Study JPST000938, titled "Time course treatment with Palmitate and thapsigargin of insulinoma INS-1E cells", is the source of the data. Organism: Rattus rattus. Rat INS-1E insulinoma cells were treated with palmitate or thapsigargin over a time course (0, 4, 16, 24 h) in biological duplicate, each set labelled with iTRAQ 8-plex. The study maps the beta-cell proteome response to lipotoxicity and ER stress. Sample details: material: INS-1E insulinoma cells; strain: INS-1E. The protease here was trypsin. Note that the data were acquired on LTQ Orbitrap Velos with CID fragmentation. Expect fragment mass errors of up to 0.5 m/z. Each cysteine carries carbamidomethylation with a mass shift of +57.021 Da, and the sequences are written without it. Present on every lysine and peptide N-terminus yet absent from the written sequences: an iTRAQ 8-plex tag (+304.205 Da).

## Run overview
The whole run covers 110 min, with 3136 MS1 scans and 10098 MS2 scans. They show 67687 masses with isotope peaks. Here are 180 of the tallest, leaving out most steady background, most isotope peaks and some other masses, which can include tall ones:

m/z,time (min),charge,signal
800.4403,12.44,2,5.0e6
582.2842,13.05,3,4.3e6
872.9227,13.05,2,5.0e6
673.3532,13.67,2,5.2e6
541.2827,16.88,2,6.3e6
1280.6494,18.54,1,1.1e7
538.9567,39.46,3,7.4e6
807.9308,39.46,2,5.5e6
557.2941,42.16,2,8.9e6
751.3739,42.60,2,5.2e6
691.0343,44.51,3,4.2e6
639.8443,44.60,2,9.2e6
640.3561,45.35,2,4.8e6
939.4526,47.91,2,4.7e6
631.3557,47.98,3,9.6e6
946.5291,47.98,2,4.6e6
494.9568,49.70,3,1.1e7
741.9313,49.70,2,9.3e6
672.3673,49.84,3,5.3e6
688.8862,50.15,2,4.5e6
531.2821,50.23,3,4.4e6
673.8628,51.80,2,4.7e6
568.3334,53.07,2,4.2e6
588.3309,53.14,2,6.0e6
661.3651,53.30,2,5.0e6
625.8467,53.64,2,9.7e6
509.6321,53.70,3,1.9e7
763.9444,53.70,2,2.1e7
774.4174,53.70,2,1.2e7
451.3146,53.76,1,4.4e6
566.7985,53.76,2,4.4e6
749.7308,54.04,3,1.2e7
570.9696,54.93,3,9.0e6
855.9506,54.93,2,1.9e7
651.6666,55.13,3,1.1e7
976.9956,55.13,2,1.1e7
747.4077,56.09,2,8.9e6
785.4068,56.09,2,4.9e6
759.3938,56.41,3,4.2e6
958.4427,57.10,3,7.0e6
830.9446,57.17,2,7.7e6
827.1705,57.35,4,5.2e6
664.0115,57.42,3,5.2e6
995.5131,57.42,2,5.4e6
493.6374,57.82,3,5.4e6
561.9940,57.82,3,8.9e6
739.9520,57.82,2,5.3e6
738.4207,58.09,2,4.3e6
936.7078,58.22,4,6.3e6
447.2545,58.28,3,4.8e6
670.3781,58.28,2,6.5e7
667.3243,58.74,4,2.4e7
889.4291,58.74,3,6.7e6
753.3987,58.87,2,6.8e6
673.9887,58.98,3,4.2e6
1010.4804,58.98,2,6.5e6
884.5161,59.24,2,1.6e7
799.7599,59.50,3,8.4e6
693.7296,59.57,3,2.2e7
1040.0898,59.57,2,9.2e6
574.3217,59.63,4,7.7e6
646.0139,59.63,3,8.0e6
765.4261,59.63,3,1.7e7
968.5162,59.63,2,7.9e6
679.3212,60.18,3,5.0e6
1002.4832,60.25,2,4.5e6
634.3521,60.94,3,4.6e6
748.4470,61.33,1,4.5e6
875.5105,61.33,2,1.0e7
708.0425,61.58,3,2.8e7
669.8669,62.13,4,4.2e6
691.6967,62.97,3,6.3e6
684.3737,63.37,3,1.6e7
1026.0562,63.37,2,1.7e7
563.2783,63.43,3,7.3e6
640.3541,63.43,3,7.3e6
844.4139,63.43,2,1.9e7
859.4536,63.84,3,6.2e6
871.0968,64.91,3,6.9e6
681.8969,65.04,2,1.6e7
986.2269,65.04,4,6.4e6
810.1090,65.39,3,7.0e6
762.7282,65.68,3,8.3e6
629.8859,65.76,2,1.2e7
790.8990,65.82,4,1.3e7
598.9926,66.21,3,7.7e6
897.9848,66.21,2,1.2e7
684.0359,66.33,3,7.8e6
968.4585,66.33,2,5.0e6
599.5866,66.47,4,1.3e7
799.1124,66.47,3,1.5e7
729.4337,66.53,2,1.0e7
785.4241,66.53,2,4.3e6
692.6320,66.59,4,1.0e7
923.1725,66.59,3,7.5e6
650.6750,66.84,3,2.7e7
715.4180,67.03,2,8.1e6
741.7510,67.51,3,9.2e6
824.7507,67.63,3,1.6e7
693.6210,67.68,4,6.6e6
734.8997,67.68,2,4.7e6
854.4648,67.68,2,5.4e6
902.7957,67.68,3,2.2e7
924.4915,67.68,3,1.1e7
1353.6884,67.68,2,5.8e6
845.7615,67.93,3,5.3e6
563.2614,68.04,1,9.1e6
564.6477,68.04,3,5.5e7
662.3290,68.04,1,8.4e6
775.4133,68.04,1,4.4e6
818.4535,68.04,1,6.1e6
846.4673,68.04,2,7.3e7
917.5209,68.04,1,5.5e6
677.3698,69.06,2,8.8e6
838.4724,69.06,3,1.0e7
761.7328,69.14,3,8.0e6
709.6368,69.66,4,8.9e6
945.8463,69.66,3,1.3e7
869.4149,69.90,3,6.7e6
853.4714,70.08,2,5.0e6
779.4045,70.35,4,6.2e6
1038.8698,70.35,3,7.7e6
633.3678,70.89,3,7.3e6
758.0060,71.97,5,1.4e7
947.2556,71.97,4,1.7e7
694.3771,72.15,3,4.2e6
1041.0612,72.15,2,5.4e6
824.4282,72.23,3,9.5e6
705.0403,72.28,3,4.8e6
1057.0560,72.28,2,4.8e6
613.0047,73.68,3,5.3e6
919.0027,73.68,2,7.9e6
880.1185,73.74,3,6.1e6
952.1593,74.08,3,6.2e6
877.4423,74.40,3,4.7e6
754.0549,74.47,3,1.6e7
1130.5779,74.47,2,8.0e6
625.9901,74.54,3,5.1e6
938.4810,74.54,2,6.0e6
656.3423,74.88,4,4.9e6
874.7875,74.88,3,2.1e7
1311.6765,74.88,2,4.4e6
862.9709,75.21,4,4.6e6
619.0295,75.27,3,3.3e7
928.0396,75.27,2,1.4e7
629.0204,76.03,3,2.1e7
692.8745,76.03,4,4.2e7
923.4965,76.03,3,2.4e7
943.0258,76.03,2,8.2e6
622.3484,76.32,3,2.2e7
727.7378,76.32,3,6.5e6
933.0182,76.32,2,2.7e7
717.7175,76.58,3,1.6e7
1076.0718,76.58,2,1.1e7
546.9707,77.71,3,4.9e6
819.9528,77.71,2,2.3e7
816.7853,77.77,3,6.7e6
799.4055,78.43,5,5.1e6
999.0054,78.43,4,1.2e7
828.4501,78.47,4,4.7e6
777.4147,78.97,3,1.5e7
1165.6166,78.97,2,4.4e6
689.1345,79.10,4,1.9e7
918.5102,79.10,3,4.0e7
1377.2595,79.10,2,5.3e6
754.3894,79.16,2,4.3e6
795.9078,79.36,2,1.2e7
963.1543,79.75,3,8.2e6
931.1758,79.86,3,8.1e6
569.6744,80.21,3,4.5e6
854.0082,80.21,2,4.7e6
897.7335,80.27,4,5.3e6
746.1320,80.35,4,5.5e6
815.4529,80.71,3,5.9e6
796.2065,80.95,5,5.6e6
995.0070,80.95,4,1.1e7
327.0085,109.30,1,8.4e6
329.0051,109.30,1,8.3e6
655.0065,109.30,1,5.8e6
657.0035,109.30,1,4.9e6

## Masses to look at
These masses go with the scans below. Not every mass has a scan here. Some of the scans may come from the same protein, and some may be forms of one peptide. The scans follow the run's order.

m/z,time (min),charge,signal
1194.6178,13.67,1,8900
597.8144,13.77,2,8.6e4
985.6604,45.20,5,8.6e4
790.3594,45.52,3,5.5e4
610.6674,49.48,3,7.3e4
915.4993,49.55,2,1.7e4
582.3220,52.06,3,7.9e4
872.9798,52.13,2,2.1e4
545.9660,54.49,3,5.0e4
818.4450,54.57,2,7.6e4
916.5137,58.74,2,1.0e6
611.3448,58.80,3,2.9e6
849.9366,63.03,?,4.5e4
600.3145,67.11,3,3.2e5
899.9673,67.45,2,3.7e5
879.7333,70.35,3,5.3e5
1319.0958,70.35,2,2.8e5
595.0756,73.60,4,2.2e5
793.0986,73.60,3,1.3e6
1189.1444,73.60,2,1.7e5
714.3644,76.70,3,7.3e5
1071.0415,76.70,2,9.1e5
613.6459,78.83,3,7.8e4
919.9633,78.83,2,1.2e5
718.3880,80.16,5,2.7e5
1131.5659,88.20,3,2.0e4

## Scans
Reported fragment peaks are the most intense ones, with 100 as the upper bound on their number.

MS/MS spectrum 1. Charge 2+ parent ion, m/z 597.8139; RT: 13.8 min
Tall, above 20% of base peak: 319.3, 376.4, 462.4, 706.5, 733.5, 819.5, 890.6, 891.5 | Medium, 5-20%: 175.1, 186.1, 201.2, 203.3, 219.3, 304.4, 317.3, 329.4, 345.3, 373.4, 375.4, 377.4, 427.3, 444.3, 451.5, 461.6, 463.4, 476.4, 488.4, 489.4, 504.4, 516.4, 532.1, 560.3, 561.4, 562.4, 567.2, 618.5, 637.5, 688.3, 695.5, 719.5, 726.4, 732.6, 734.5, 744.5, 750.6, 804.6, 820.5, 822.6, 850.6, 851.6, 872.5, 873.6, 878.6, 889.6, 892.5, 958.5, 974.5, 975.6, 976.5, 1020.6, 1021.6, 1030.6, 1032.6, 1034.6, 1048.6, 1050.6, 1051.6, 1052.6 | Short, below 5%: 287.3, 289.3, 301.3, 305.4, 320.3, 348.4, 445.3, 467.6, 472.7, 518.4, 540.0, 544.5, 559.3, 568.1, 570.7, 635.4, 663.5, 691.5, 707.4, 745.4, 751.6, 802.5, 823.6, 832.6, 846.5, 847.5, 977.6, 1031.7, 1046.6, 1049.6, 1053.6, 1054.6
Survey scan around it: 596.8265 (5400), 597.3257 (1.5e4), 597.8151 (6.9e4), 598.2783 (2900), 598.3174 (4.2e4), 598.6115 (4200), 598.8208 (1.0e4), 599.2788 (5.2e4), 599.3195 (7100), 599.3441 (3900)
Assignments:
m/z 175.1: y(1)
m/z 304.4: y(2)
m/z 348.4: a(1)
m/z 376.4: b(1)
m/z 377.4: b(1) isotope
m/z 444.3: y(4)-H2O
m/z 462.4: y(4)
m/z 463.4: y(4) isotope
m/z 489.4: b(2)
m/z 560.3: y(5)-NH3
m/z 618.5: b(3)
m/z 706.5: y(6)
m/z 707.4: y(6) isotope
m/z 733.5: b(4)
m/z 734.5: b(4) isotope
m/z 819.5: y(7)
m/z 1020.6: b(7)
m/z 1021.6: b(7) isotope
Possible identities:
  AIEDSAER [99%]

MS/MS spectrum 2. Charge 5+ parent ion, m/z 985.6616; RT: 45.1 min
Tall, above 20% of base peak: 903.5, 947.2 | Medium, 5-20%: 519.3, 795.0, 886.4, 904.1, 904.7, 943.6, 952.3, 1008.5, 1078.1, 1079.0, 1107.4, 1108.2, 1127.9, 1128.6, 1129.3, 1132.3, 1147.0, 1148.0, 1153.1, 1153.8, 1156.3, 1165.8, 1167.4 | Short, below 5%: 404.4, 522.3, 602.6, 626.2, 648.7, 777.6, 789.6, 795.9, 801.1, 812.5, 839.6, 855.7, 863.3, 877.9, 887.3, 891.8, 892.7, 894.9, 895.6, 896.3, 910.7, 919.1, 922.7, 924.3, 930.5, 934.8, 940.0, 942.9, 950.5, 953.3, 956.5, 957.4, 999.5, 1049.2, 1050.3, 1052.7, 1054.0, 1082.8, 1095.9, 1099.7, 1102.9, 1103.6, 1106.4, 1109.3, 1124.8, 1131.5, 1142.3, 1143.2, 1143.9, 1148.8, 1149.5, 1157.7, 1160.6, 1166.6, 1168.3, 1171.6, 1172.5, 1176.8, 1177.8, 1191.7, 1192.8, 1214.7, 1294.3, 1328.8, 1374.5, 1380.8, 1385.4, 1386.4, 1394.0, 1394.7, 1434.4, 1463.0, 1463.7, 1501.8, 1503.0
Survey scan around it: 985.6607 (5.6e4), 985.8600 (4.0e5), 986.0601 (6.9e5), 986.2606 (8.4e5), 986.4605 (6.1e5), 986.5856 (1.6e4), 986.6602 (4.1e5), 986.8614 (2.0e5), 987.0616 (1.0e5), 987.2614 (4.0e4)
Assignments: none made
Possible identities: not identified

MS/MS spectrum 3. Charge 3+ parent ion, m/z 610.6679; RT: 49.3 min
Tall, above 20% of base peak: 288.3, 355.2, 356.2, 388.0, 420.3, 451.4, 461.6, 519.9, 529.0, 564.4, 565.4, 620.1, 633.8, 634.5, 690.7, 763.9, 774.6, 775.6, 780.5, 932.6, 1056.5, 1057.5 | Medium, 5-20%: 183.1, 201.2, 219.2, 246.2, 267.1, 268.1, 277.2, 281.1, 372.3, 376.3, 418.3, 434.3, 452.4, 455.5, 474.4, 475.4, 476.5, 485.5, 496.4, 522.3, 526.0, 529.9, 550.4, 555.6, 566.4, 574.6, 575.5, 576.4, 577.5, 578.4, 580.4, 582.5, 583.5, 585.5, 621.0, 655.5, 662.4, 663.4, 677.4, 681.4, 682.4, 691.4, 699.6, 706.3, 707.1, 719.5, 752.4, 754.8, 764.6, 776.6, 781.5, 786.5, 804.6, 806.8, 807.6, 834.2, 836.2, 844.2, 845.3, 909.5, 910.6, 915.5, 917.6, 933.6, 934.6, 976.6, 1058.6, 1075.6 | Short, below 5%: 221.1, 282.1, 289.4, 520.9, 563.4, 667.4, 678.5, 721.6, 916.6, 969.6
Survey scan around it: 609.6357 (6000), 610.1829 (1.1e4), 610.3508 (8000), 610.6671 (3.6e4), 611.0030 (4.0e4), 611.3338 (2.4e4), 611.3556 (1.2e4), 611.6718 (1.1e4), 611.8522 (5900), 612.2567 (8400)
Assignments:
m/z 388.0: y(4)^2
m/z 420.3: b(1)
m/z 434.3: y(1)-NH3
m/z 451.4: y(1)
m/z 452.4: y(1) isotope
m/z 461.6: y(5)^2
m/z 519.9: b(6)-H2O^2
m/z 526.0: y(6)^2
m/z 529.0: b(6)^2
m/z 564.4: y(2)
m/z 565.4: y(2) isotope
m/z 575.5: y(7)^2
m/z 577.5: b(7)^2
m/z 580.4: b(2)
m/z 633.8: b(8)^2
m/z 677.4: y(3)
m/z 678.5: y(3) isotope
m/z 681.4: b(3)
m/z 682.4: b(3) isotope
m/z 690.7: b(9)^2
m/z 774.6: y(4)
m/z 775.6: y(4) isotope
m/z 780.5: b(4)
m/z 781.5: b(4) isotope
m/z 909.5: b(5)
m/z 1056.5: b(6)
m/z 1057.5: b(6) isotope
Possible identities:
  DCTVEM(+15.99)PILK [99%]

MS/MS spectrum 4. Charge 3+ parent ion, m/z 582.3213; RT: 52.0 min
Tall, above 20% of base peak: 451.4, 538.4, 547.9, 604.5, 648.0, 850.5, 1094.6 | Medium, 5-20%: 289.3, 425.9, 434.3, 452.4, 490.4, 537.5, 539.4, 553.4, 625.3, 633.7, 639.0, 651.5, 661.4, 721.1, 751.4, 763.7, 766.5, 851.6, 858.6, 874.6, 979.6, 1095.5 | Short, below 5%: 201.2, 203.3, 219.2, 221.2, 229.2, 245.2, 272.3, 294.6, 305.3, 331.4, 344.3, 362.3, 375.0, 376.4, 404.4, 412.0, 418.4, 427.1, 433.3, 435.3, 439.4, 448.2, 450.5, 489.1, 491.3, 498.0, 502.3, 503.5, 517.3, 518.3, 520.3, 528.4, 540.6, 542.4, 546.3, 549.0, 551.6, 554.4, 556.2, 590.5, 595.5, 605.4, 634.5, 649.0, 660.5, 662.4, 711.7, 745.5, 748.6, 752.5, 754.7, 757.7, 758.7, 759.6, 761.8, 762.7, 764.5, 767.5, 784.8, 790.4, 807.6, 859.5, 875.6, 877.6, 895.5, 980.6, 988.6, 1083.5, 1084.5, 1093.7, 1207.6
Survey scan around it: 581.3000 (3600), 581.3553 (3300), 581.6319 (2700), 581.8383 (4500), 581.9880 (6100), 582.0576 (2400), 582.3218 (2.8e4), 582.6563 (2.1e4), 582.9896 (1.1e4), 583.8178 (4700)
Assignments:
m/z 425.9: b(5)^2
m/z 434.3: b(1)
m/z 435.3: b(1) isotope
m/z 451.4: y(1)
m/z 452.4: y(1) isotope
m/z 490.4: b(6)^2
m/z 498.0: y(6)^2
m/z 538.4: y(2)
m/z 539.4: y(2) isotope
m/z 547.9: b(7)^2
m/z 604.5: b(8)^2
m/z 639.0: b(9)-H2O^2
m/z 648.0: b(9)^2
m/z 651.5: y(3)
m/z 748.6: y(4)-H2O
m/z 751.4: b(4)
m/z 752.5: b(4) isotope
m/z 766.5: y(4)
m/z 767.5: y(4) isotope
m/z 850.5: b(5)
m/z 851.6: b(5) isotope
m/z 895.5: y(5)
m/z 979.6: b(6)
m/z 980.6: b(6) isotope
m/z 1094.6: b(7)
m/z 1095.5: b(7) isotope
m/z 1207.6: b(8)
Possible identities:
  EGPYVEDLSK [99%]

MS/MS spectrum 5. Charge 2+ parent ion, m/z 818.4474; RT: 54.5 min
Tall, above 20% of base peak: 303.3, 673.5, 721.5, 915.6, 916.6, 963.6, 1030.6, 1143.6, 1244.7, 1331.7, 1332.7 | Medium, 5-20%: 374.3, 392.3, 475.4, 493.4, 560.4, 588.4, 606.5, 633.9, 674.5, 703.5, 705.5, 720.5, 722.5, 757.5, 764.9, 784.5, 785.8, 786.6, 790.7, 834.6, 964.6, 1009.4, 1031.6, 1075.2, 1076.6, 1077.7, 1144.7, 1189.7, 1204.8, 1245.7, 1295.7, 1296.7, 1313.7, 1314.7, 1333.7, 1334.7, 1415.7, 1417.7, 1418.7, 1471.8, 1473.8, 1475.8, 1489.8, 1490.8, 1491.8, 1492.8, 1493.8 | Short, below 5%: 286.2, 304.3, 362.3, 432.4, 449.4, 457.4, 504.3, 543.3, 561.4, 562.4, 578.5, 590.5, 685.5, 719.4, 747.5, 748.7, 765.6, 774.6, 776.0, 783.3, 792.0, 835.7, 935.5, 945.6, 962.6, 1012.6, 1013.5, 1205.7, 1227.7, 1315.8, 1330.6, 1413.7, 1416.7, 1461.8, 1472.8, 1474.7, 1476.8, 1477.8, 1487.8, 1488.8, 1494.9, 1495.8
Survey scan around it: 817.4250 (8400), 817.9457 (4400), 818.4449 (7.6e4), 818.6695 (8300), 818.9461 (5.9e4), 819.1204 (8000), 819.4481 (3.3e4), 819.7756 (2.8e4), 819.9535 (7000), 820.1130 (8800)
Assignments:
m/z 286.2: y(2)-NH3
m/z 303.3: y(2)
m/z 392.3: b(1)
m/z 432.4: y(3)
m/z 475.4: b(2)-H2O
m/z 493.4: b(2)
m/z 543.3: y(4)-NH3
m/z 560.4: y(4)
m/z 561.4: y(4) isotope
m/z 578.5: a(3)
m/z 588.4: b(3)-H2O
m/z 606.5: b(3)
m/z 673.5: y(5)
m/z 674.5: y(5) isotope
m/z 703.5: b(4)-H2O
m/z 721.5: b(4)
m/z 722.5: b(4) isotope
m/z 784.5: y(6)-H2O
m/z 834.6: b(5)
m/z 835.7: b(5) isotope
m/z 915.6: y(7)
m/z 916.6: y(7) isotope
m/z 945.6: b(6)-H2O
m/z 963.6: b(6)
m/z 964.6: b(6) isotope
m/z 1012.6: y(8)-H2O
m/z 1013.5: y(8)-NH3
m/z 1030.6: y(8)
m/z 1031.6: y(8) isotope
m/z 1076.6: b(7)
m/z 1077.7: b(7) isotope
m/z 1143.6: y(9)
m/z 1144.7: y(9) isotope
m/z 1204.8: b(8)
m/z 1205.7: b(8) isotope
m/z 1244.7: y(10)
m/z 1245.7: y(10) isotope
m/z 1461.8: b(10)
Possible identities:
  STLDLEIQEQR [99%]

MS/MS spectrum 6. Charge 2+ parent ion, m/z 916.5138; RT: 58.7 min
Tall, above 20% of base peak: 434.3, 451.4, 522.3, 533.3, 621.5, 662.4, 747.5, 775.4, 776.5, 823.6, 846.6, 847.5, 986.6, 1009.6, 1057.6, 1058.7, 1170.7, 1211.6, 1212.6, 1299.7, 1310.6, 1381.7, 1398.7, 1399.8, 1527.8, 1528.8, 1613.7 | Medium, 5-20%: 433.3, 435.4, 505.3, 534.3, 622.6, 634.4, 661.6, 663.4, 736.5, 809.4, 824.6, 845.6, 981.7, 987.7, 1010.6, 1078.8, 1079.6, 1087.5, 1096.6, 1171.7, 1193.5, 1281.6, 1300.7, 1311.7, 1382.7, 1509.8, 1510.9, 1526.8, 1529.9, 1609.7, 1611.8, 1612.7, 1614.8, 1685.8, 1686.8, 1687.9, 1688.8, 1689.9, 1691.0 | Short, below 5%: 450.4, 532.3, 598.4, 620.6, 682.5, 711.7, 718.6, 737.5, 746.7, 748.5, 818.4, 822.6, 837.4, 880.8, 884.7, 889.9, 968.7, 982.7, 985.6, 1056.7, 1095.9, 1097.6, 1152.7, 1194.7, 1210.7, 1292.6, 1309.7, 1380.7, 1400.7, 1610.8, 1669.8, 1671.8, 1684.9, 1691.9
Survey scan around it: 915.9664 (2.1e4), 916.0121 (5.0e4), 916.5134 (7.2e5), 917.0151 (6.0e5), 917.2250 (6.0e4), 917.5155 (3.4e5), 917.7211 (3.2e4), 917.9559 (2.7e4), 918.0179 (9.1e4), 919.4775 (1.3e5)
Assignments:
m/z 433.3: y(1)-H2O
m/z 434.3: b(1)
m/z 435.4: b(1) isotope
m/z 451.4: y(1)
m/z 522.3: y(2)
m/z 533.3: b(2)
m/z 534.3: b(2) isotope
m/z 621.5: y(3)
m/z 622.6: y(3) isotope
m/z 634.4: a(3)
m/z 662.4: b(3)
m/z 663.4: b(3) isotope
m/z 736.5: y(4)
m/z 737.5: y(4) isotope
m/z 747.5: a(4)
m/z 775.4: b(4)
m/z 776.5: b(4) isotope
m/z 823.6: y(5)
m/z 824.6: y(5) isotope
m/z 846.6: b(5)
m/z 847.5: b(5) isotope
m/z 986.6: y(6)
m/z 987.7: y(6) isotope
m/z 1009.6: b(6)
m/z 1010.6: b(6) isotope
m/z 1057.6: y(7)
m/z 1058.7: y(7) isotope
m/z 1096.6: b(7)
m/z 1097.6: b(7) isotope
m/z 1152.7: y(8)-H2O
m/z 1170.7: y(8)
m/z 1171.7: y(8) isotope
m/z 1193.5: b(8)-H2O
m/z 1194.7: b(8)-H2O isotope
m/z 1211.6: b(8)
m/z 1212.6: b(8) isotope
m/z 1281.6: y(9)-H2O
m/z 1299.7: y(9)
m/z 1300.7: y(9) isotope
m/z 1310.6: b(9)
m/z 1311.7: b(9) isotope
m/z 1380.7: y(10)-H2O
m/z 1381.7: b(10)
m/z 1382.7: b(10) isotope
m/z 1398.7: y(10)
m/z 1399.8: y(10) isotope
Possible identities:
  EVEIAYSDVAK [99%]

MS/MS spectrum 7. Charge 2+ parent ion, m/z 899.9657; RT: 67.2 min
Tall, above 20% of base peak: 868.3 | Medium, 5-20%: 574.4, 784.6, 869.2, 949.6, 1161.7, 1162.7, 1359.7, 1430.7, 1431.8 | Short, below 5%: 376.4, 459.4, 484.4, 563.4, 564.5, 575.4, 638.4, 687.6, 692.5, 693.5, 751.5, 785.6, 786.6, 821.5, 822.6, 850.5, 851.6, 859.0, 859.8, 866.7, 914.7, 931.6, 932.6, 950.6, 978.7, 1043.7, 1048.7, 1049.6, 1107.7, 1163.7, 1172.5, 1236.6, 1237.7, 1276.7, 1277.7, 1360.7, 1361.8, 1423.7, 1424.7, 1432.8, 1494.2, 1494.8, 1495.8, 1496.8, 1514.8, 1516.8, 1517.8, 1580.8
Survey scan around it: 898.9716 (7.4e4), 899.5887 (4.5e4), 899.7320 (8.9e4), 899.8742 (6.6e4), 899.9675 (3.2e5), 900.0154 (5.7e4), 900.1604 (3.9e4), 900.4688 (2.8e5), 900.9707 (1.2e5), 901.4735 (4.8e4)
Assignments:
m/z 376.4: b(1)
m/z 563.4: y(4)
m/z 564.5: y(4) isotope
m/z 638.4: b(3)
m/z 692.5: y(5)
m/z 693.5: y(5) isotope
m/z 751.5: b(4)
m/z 821.5: y(6)
m/z 850.5: b(5)
m/z 851.6: b(5) isotope
m/z 949.6: y(7)
m/z 1048.7: y(8)
m/z 1049.6: y(8) isotope
m/z 1107.7: b(7)
m/z 1161.7: y(9)
m/z 1162.7: y(9) isotope
m/z 1276.7: y(10)
m/z 1277.7: y(10) isotope
Possible identities:
  AM(+15.99)DLVQEEFLQR [99%]

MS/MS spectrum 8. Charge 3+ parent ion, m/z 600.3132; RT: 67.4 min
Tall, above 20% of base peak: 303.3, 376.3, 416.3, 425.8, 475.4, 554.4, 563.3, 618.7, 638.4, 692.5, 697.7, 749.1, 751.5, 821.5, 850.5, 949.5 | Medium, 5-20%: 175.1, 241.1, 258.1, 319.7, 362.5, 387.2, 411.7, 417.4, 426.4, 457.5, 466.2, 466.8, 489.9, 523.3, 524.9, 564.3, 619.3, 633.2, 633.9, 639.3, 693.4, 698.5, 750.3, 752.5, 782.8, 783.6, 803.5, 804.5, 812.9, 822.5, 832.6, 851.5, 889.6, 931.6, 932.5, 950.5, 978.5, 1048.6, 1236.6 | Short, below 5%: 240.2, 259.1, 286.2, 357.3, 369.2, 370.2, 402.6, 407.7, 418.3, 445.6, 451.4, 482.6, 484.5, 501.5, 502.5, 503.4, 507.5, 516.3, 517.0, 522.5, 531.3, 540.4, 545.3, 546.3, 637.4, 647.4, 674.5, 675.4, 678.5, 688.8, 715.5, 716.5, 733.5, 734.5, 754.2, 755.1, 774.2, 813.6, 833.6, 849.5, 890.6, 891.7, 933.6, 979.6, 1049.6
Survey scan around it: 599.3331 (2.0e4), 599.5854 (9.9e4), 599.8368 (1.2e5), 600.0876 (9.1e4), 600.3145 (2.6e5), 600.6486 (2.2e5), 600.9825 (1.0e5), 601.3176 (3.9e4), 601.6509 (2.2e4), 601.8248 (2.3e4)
The same neutral mass as scan 7, in a different charge state and at about the same time. Shared peaks include scan 7's b(1), b(3), b(4), b(5), y(4), y(6), y(7) and y(8).
Assignments:
m/z 175.1: y(1)
m/z 286.2: y(2)-NH3
m/z 303.3: y(2)
m/z 376.3: b(1)
m/z 411.7: y(6)^2
m/z 416.3: y(3)
m/z 417.4: y(3) isotope
m/z 425.8: b(5)^2
m/z 466.2: y(7)-H2O^2
m/z 475.4: y(7)^2
m/z 489.9: b(6)^2
m/z 523.3: b(2)
m/z 524.9: y(8)^2
m/z 554.4: b(7)^2
m/z 563.3: y(4)
m/z 564.3: y(4) isotope
m/z 618.7: b(8)^2
m/z 638.4: b(3)
m/z 639.3: b(3) isotope
m/z 692.5: y(5) or b(9)^2
m/z 749.1: b(10)^2
m/z 751.5: b(4)
m/z 752.5: b(4) isotope
m/z 812.9: b(11)^2
m/z 821.5: y(6)
m/z 822.5: y(6) isotope
m/z 850.5: b(5)
m/z 851.5: b(5) isotope
m/z 932.5: y(7)-NH3
m/z 933.6: y(7)-NH3 isotope
m/z 949.5: y(7)
m/z 950.5: y(7) isotope
m/z 978.5: b(6)
m/z 979.6: b(6) isotope
m/z 1048.6: y(8)
m/z 1049.6: y(8) isotope
m/z 1236.6: b(8)
Possible identities:
  AM(+15.99)DLVQEEFLQR [99%]

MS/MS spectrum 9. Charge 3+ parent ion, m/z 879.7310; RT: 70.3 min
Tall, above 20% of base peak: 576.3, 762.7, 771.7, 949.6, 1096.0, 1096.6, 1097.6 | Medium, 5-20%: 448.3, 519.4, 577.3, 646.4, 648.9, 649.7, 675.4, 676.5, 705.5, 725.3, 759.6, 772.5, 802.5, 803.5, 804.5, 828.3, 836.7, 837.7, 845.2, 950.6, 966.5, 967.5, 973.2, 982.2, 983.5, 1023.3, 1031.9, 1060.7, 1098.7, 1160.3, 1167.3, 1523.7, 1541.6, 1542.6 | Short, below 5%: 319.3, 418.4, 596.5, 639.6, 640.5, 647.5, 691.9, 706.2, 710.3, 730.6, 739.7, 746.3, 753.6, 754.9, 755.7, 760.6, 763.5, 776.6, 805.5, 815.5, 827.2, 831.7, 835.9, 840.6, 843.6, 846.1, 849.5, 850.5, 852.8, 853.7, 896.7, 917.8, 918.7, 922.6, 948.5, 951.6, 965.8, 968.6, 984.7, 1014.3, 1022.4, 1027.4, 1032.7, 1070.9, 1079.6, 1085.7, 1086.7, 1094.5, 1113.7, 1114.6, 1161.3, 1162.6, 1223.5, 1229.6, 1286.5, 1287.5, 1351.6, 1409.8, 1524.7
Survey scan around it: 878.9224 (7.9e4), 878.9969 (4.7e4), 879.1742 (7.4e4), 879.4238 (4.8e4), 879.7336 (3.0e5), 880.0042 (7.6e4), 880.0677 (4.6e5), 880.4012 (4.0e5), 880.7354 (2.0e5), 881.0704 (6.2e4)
Assignments:
m/z 319.3: y(3)
m/z 448.3: y(4)
m/z 519.4: y(5)
m/z 576.3: y(6)
m/z 577.3: y(6) isotope
m/z 639.6: b(3)
m/z 675.4: y(7)
m/z 676.5: y(7) isotope
m/z 762.7: b(11)^2
m/z 771.7: y(15)^2
m/z 802.5: b(4)
m/z 803.5: b(4) isotope
m/z 804.5: y(8)
m/z 805.5: y(8) isotope
m/z 845.2: y(16)^2
m/z 949.6: b(5)
m/z 950.6: b(5) isotope
m/z 967.5: y(9)
m/z 968.6: y(9) isotope
m/z 982.2: b(14)^2
m/z 1031.9: b(15)^2
m/z 1079.6: b(6)-NH3
m/z 1085.7: y(20)^2
m/z 1096.0: b(17)^2
m/z 1096.6: b(6)
m/z 1097.6: b(6) isotope
m/z 1160.3: b(18)^2
m/z 1229.6: y(11)
m/z 1351.6: b(9)
Possible identities:
  YGNYFFPGTGDM(+15.99)YEVGAESGR [99%]

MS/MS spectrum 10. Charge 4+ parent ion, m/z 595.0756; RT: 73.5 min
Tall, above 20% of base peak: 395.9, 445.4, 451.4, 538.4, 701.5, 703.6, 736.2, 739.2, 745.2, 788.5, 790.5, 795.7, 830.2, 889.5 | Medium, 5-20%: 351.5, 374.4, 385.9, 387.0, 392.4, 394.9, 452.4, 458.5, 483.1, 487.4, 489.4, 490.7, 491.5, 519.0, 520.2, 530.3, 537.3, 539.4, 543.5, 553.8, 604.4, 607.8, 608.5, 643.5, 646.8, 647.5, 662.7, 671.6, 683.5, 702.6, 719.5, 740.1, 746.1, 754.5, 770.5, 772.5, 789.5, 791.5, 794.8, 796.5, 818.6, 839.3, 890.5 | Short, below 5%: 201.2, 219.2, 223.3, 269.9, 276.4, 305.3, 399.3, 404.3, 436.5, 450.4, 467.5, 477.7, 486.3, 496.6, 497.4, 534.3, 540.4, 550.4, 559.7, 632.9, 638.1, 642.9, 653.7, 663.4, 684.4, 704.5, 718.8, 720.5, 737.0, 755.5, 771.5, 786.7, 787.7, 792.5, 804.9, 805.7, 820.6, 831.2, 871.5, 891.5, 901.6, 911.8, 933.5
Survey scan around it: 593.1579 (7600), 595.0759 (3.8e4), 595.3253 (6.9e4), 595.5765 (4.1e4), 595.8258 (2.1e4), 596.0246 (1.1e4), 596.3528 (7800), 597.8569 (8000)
Assignments:
m/z 351.5: y(3)^2
m/z 392.4: b(1)
m/z 395.9: b(5)^2
m/z 445.4: b(6)^2
m/z 451.4: y(1)
m/z 452.4: y(1) isotope
m/z 489.4: b(2)
m/z 538.4: y(2)
m/z 539.4: y(2) isotope
m/z 543.5: y(7)^2
m/z 604.4: b(3)
m/z 607.8: y(8)^2
m/z 671.6: y(9)^2
m/z 683.5: y(3)-H2O
m/z 701.5: y(3)
m/z 702.6: y(3) isotope
m/z 703.6: b(10)^2
m/z 719.5: b(4)
m/z 720.5: b(4) isotope
m/z 739.2: b(11)^2
m/z 745.2: y(10)^2
m/z 770.5: y(4)-H2O
m/z 772.5: b(5)-H2O
m/z 788.5: y(4)
m/z 789.5: y(4) isotope
m/z 790.5: b(5)
m/z 791.5: b(5) isotope
m/z 794.8: y(11)^2
m/z 795.7: b(12)^2
m/z 830.2: y(12)^2 or b(13)-H2O^2
m/z 839.3: b(13)^2
m/z 871.5: b(6)-H2O
m/z 889.5: b(6)
m/z 890.5: b(6) isotope
m/z 901.6: y(5)
Possible identities:
  SPDDAVFQQIALSYSK [99%]

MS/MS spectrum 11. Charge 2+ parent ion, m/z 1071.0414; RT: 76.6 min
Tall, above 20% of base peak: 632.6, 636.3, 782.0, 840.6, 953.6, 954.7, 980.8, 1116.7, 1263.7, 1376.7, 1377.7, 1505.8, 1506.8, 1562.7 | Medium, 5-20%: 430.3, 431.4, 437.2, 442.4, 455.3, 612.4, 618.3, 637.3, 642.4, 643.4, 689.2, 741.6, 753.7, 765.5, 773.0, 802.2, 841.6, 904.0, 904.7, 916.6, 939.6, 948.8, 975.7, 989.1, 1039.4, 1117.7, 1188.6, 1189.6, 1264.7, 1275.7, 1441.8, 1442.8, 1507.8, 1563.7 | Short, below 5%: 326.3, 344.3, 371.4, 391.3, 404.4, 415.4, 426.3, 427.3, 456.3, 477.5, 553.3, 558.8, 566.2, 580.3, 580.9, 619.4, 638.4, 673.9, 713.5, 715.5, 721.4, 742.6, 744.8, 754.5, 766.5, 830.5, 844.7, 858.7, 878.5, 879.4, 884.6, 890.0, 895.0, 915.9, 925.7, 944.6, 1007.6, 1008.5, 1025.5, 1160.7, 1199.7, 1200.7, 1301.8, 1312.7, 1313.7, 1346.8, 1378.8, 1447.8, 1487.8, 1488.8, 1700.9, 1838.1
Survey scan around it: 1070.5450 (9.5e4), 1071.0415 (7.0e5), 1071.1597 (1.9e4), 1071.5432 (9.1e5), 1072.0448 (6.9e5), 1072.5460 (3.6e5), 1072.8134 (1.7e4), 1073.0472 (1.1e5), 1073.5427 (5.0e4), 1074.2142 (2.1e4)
Assignments:
m/z 426.3: y(3)
m/z 442.4: b(1)
m/z 612.4: b(3)
m/z 618.3: y(5)-H2O
m/z 619.4: y(5)-H2O isotope
m/z 632.6: b(8)^2
m/z 636.3: y(5)
m/z 637.3: y(5) isotope
m/z 713.5: a(4)
m/z 741.6: b(4)
m/z 742.6: b(4) isotope
m/z 753.7: b(10)^2
m/z 765.5: y(6)
m/z 766.5: y(6) isotope
m/z 840.6: b(5)
m/z 841.6: b(5) isotope
m/z 878.5: y(7)
m/z 879.4: y(7) isotope
m/z 925.7: a(6)
m/z 953.6: b(6)
m/z 954.7: b(6) isotope
m/z 980.8: b(14)^2
m/z 1025.5: y(8)
m/z 1116.7: b(7)
m/z 1117.7: b(7) isotope
m/z 1188.6: y(9)
m/z 1189.6: y(9) isotope
m/z 1263.7: b(8)
m/z 1264.7: b(8) isotope
m/z 1376.7: b(9)
m/z 1487.8: b(10)-H2O
m/z 1488.8: b(10)-H2O isotope
m/z 1505.8: b(10)
m/z 1506.8: b(10) isotope
Possible identities:
  HGLEVIYM(+15.99)IEPIDEY [99%]

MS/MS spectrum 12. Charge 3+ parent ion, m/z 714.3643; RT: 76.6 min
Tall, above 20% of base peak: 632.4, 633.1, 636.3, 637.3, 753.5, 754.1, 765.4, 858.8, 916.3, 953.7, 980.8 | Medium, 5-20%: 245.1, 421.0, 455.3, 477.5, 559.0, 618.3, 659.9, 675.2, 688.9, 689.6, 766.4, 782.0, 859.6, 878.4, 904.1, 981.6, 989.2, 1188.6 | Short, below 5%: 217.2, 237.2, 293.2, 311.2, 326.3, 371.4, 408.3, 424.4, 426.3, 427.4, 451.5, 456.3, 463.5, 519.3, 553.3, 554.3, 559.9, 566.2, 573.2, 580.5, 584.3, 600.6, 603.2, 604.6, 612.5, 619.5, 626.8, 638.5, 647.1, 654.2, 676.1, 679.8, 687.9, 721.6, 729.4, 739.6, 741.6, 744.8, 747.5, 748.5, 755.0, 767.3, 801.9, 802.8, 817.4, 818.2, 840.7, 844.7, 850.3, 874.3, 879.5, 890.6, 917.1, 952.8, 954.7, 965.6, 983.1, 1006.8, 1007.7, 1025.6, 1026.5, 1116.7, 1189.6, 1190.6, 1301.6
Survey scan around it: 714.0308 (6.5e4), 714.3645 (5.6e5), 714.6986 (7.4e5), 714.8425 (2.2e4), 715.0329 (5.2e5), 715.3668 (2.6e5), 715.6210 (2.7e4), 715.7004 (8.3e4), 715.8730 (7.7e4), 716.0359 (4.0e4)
Same neutral mass as scan 11, in a different charge state and at about the same time. Recurring here: scan 11's b(10)^2, b(14)^2, y(3), y(5), y(6), y(7), y(8) and y(9).
Assignments:
m/z 293.2: y(2)-H2O
m/z 311.2: y(2)
m/z 371.4: b(4)^2
m/z 408.3: y(3)-H2O
m/z 421.0: b(5)^2
m/z 426.3: y(3)
m/z 477.5: b(6)^2
m/z 559.0: b(7)^2
m/z 618.3: y(5)-H2O
m/z 619.5: y(5)-H2O isotope
m/z 632.4: b(8)^2
m/z 636.3: y(5)
m/z 637.3: y(5) isotope
m/z 688.9: b(9)^2
m/z 747.5: y(6)-H2O
m/z 748.5: y(6)-H2O isotope
m/z 753.5: b(10)^2
m/z 765.4: y(6)
m/z 766.4: y(6) isotope
m/z 801.9: b(11)^2
m/z 840.7: b(5)
m/z 858.8: b(12)^2
m/z 878.4: y(7)
m/z 879.5: y(7) isotope
m/z 916.3: b(13)^2
m/z 953.7: b(6)
m/z 954.7: b(6) isotope
m/z 980.8: b(14)^2
m/z 1025.6: y(8)
m/z 1026.5: y(8) isotope
m/z 1116.7: b(7)
m/z 1188.6: y(9)
m/z 1189.6: y(9) isotope
Possible identities:
  HGLEVIYM(+15.99)IEPIDEY [99%]

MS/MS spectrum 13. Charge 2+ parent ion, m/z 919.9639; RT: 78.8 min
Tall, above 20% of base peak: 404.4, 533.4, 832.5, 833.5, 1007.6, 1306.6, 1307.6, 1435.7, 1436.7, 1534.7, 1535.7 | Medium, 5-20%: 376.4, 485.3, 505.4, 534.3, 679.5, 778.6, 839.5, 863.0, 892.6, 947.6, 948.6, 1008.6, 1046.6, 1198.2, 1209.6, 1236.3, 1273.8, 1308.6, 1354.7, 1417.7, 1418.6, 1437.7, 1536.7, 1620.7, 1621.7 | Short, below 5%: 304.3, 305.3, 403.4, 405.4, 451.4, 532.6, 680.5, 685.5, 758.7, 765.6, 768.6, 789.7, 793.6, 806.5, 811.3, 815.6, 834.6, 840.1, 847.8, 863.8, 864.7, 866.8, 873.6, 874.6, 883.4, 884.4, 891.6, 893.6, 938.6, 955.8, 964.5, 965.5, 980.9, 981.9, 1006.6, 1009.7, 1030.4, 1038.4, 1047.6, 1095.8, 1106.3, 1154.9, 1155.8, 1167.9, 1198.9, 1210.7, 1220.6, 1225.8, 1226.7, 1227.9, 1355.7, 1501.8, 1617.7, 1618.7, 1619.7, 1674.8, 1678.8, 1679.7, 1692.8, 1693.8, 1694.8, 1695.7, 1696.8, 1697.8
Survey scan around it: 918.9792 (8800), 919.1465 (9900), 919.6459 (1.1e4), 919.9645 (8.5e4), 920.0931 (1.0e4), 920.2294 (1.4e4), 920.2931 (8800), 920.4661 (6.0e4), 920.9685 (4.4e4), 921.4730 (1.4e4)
Assignments:
m/z 376.4: a(1)
m/z 404.4: b(1)
m/z 405.4: b(1) isotope
m/z 485.3: y(3)
m/z 505.4: a(2)
m/z 533.4: b(2)
m/z 534.3: b(2) isotope
m/z 685.5: y(5)
m/z 765.6: a(4)
m/z 793.6: b(4)
m/z 832.5: y(6)
m/z 833.5: y(6) isotope
m/z 892.6: b(5)
m/z 893.6: b(5) isotope
m/z 947.6: y(7)
m/z 948.6: y(7) isotope
m/z 1007.6: b(6)
m/z 1008.6: b(6) isotope
m/z 1046.6: y(8)
m/z 1047.6: y(8) isotope
m/z 1209.6: y(9)
m/z 1210.7: y(9) isotope
m/z 1225.8: b(8)
m/z 1226.7: b(8) isotope
m/z 1306.6: y(10)
m/z 1307.6: y(10) isotope
m/z 1354.7: b(9)
m/z 1355.7: b(9) isotope
m/z 1417.7: y(11)-H2O
m/z 1418.6: y(11)-H2O isotope
m/z 1435.7: y(11)
m/z 1436.7: y(11) isotope
m/z 1501.8: b(10)
Possible identities:
  VEPYVDFAEFYR [99%]

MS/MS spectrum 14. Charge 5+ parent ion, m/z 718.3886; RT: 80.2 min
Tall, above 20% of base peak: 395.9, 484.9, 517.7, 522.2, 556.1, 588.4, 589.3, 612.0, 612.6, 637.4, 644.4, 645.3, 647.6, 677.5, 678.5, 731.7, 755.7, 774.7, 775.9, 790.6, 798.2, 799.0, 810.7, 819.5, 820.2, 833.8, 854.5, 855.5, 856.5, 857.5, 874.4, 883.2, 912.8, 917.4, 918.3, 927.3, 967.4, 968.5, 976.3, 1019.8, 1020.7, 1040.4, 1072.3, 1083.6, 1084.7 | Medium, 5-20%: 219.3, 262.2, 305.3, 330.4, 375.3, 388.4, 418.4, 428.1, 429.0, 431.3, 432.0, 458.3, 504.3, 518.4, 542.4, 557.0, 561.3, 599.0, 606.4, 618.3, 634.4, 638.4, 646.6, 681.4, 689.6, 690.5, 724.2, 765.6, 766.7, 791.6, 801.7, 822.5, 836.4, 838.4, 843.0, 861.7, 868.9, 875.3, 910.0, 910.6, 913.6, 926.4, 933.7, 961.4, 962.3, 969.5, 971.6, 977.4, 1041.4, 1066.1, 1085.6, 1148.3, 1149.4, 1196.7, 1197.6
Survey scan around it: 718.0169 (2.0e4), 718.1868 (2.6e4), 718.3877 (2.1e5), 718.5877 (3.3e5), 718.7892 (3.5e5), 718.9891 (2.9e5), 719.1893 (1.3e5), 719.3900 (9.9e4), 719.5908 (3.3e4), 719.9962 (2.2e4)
Assignments:
m/z 262.2: y(2)
m/z 375.3: y(3)
m/z 418.4: b(1)
m/z 484.9: y(8)^2
m/z 504.3: y(4)-H2O
m/z 522.2: y(4)
m/z 588.4: b(3)-H2O
m/z 599.0: y(10)^2
m/z 606.4: b(3)
m/z 637.4: y(5)
m/z 638.4: y(5) isotope
m/z 647.6: b(7)^2
m/z 677.5: b(4)
m/z 678.5: b(4) isotope
m/z 755.7: y(13)^2
m/z 790.6: b(5)
m/z 791.6: b(5) isotope
m/z 819.5: y(14)^2
m/z 833.8: b(10)^2
m/z 838.4: y(7)-NH3
m/z 855.5: y(7)
m/z 856.5: y(7) isotope
m/z 861.7: b(6)
m/z 883.2: b(11)^2
m/z 962.3: y(17)^2
m/z 968.5: y(8)
m/z 969.5: y(8) isotope
m/z 976.3: b(13)^2
m/z 1019.8: y(18)^2
m/z 1040.4: b(14)^2
m/z 1083.6: y(9)
m/z 1084.7: y(9) isotope
m/z 1148.3: y(20)^2
m/z 1196.7: b(17)^2 or y(10)
Possible identities:
  LTSAIAKQEDVSVQLEALDIM(+15.99)ADM(+15.99)LSR [99%]

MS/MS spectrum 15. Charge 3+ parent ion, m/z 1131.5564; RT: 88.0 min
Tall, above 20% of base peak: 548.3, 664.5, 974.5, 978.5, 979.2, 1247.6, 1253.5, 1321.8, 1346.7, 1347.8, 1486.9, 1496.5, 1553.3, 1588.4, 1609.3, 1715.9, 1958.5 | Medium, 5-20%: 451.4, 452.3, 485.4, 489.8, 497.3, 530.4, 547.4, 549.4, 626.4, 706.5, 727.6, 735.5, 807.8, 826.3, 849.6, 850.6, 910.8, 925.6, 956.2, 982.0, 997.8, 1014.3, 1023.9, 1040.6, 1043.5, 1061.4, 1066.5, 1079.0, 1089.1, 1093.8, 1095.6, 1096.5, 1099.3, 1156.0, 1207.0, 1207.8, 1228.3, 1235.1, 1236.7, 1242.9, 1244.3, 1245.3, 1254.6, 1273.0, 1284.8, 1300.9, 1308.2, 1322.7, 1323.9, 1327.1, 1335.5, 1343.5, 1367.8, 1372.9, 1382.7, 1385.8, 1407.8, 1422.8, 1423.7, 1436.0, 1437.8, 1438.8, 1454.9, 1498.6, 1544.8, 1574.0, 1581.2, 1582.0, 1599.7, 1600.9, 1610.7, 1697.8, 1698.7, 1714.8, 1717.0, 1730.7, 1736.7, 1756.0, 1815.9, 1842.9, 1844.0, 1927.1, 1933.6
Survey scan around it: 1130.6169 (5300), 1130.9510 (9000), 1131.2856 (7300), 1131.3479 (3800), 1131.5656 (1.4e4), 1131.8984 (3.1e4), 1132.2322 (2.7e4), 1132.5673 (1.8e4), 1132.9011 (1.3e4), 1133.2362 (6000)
Assignments:
m/z 727.6: b(4)
m/z 735.5: y(7)
m/z 826.3: b(5)
m/z 849.6: y(8)
m/z 978.5: b(15)^2 or y(9)-H2O
m/z 1014.3: b(16)^2
m/z 1023.9: y(19)^2
m/z 1247.6: b(8)
m/z 1253.5: y(11)
m/z 1254.6: y(11) isotope
m/z 1346.7: b(9)
m/z 1422.8: b(23)^2
m/z 1437.8: y(13)
m/z 1438.8: y(13) isotope
m/z 1496.5: b(24)^2
m/z 1553.3: b(25)^2
m/z 1581.2: b(26)^2
m/z 1714.8: b(13)
m/z 1842.9: b(14)
m/z 1844.0: b(14) isotope
Possible identities:
  GFAFVEYEVPEAAQLALEQM(+15.99)NSVM(+15.99)LGGR [90%]

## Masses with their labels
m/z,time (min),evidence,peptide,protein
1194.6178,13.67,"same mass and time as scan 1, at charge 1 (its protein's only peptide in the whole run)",AIEDSAER,Ppl (rests on one peptide)
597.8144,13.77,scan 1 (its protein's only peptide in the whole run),AIEDSAER,Ppl (rests on one peptide)
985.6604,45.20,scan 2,unassigned,-
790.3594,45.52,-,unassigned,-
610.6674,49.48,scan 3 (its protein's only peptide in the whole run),DCTVEM(+15.99)PILK,Ctbp1 (or a close relative) (rests on one peptide)
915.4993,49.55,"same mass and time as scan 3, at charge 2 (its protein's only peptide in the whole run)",DCTVEM(+15.99)PILK,Ctbp1 (or a close relative) (rests on one peptide)
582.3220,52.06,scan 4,EGPYVEDLSK,Kif16b
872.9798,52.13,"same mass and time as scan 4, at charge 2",EGPYVEDLSK,Kif16b
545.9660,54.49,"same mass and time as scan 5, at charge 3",STLDLEIQEQR,Kif16b
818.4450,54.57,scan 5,STLDLEIQEQR,Kif16b
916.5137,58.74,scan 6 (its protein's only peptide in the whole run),EVEIAYSDVAK,Clic4 (rests on one peptide)
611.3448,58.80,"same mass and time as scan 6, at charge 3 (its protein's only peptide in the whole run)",EVEIAYSDVAK,Clic4 (rests on one peptide)
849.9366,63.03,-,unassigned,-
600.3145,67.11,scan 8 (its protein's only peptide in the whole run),AM(+15.99)DLVQEEFLQR,Myg1 (rests on one peptide)
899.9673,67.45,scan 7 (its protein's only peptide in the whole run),AM(+15.99)DLVQEEFLQR,Myg1 (rests on one peptide)
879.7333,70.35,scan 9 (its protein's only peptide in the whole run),YGNYFFPGTGDM(+15.99)YEVGAESGR,Hdac3 (rests on one peptide)
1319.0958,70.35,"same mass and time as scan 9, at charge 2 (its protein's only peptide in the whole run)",YGNYFFPGTGDM(+15.99)YEVGAESGR,Hdac3 (rests on one peptide)
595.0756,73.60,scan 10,SPDDAVFQQIALSYSK,Cpd
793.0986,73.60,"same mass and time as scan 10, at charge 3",SPDDAVFQQIALSYSK,Cpd
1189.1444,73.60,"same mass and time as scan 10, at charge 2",SPDDAVFQQIALSYSK,Cpd
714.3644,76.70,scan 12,HGLEVIYM(+15.99)IEPIDEY,Hsp90aa1
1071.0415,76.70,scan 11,HGLEVIYM(+15.99)IEPIDEY,Hsp90aa1
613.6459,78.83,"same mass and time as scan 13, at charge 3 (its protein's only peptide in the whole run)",VEPYVDFAEFYR,Tab1 (rests on one peptide)
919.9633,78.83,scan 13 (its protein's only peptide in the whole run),VEPYVDFAEFYR,Tab1 (rests on one peptide)
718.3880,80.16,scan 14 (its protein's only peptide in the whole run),LTSAIAKQEDVSVQLEALDIM(+15.99)ADM(+15.99)LSR,Cand1 (rests on one peptide)
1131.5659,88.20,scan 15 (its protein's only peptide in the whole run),GFAFVEYEVPEAAQLALEQM(+15.99)NSVM(+15.99)LGGR,Puf60 (rests on one peptide)

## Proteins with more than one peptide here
- Scans 4 and 5: 2 peptides of Kinesin family member 16B (Kif16b, A0ABK0L5F9, Rattus norvegicus). These scans cover residues 180-189 and 1020-1030 of its 1385 residues.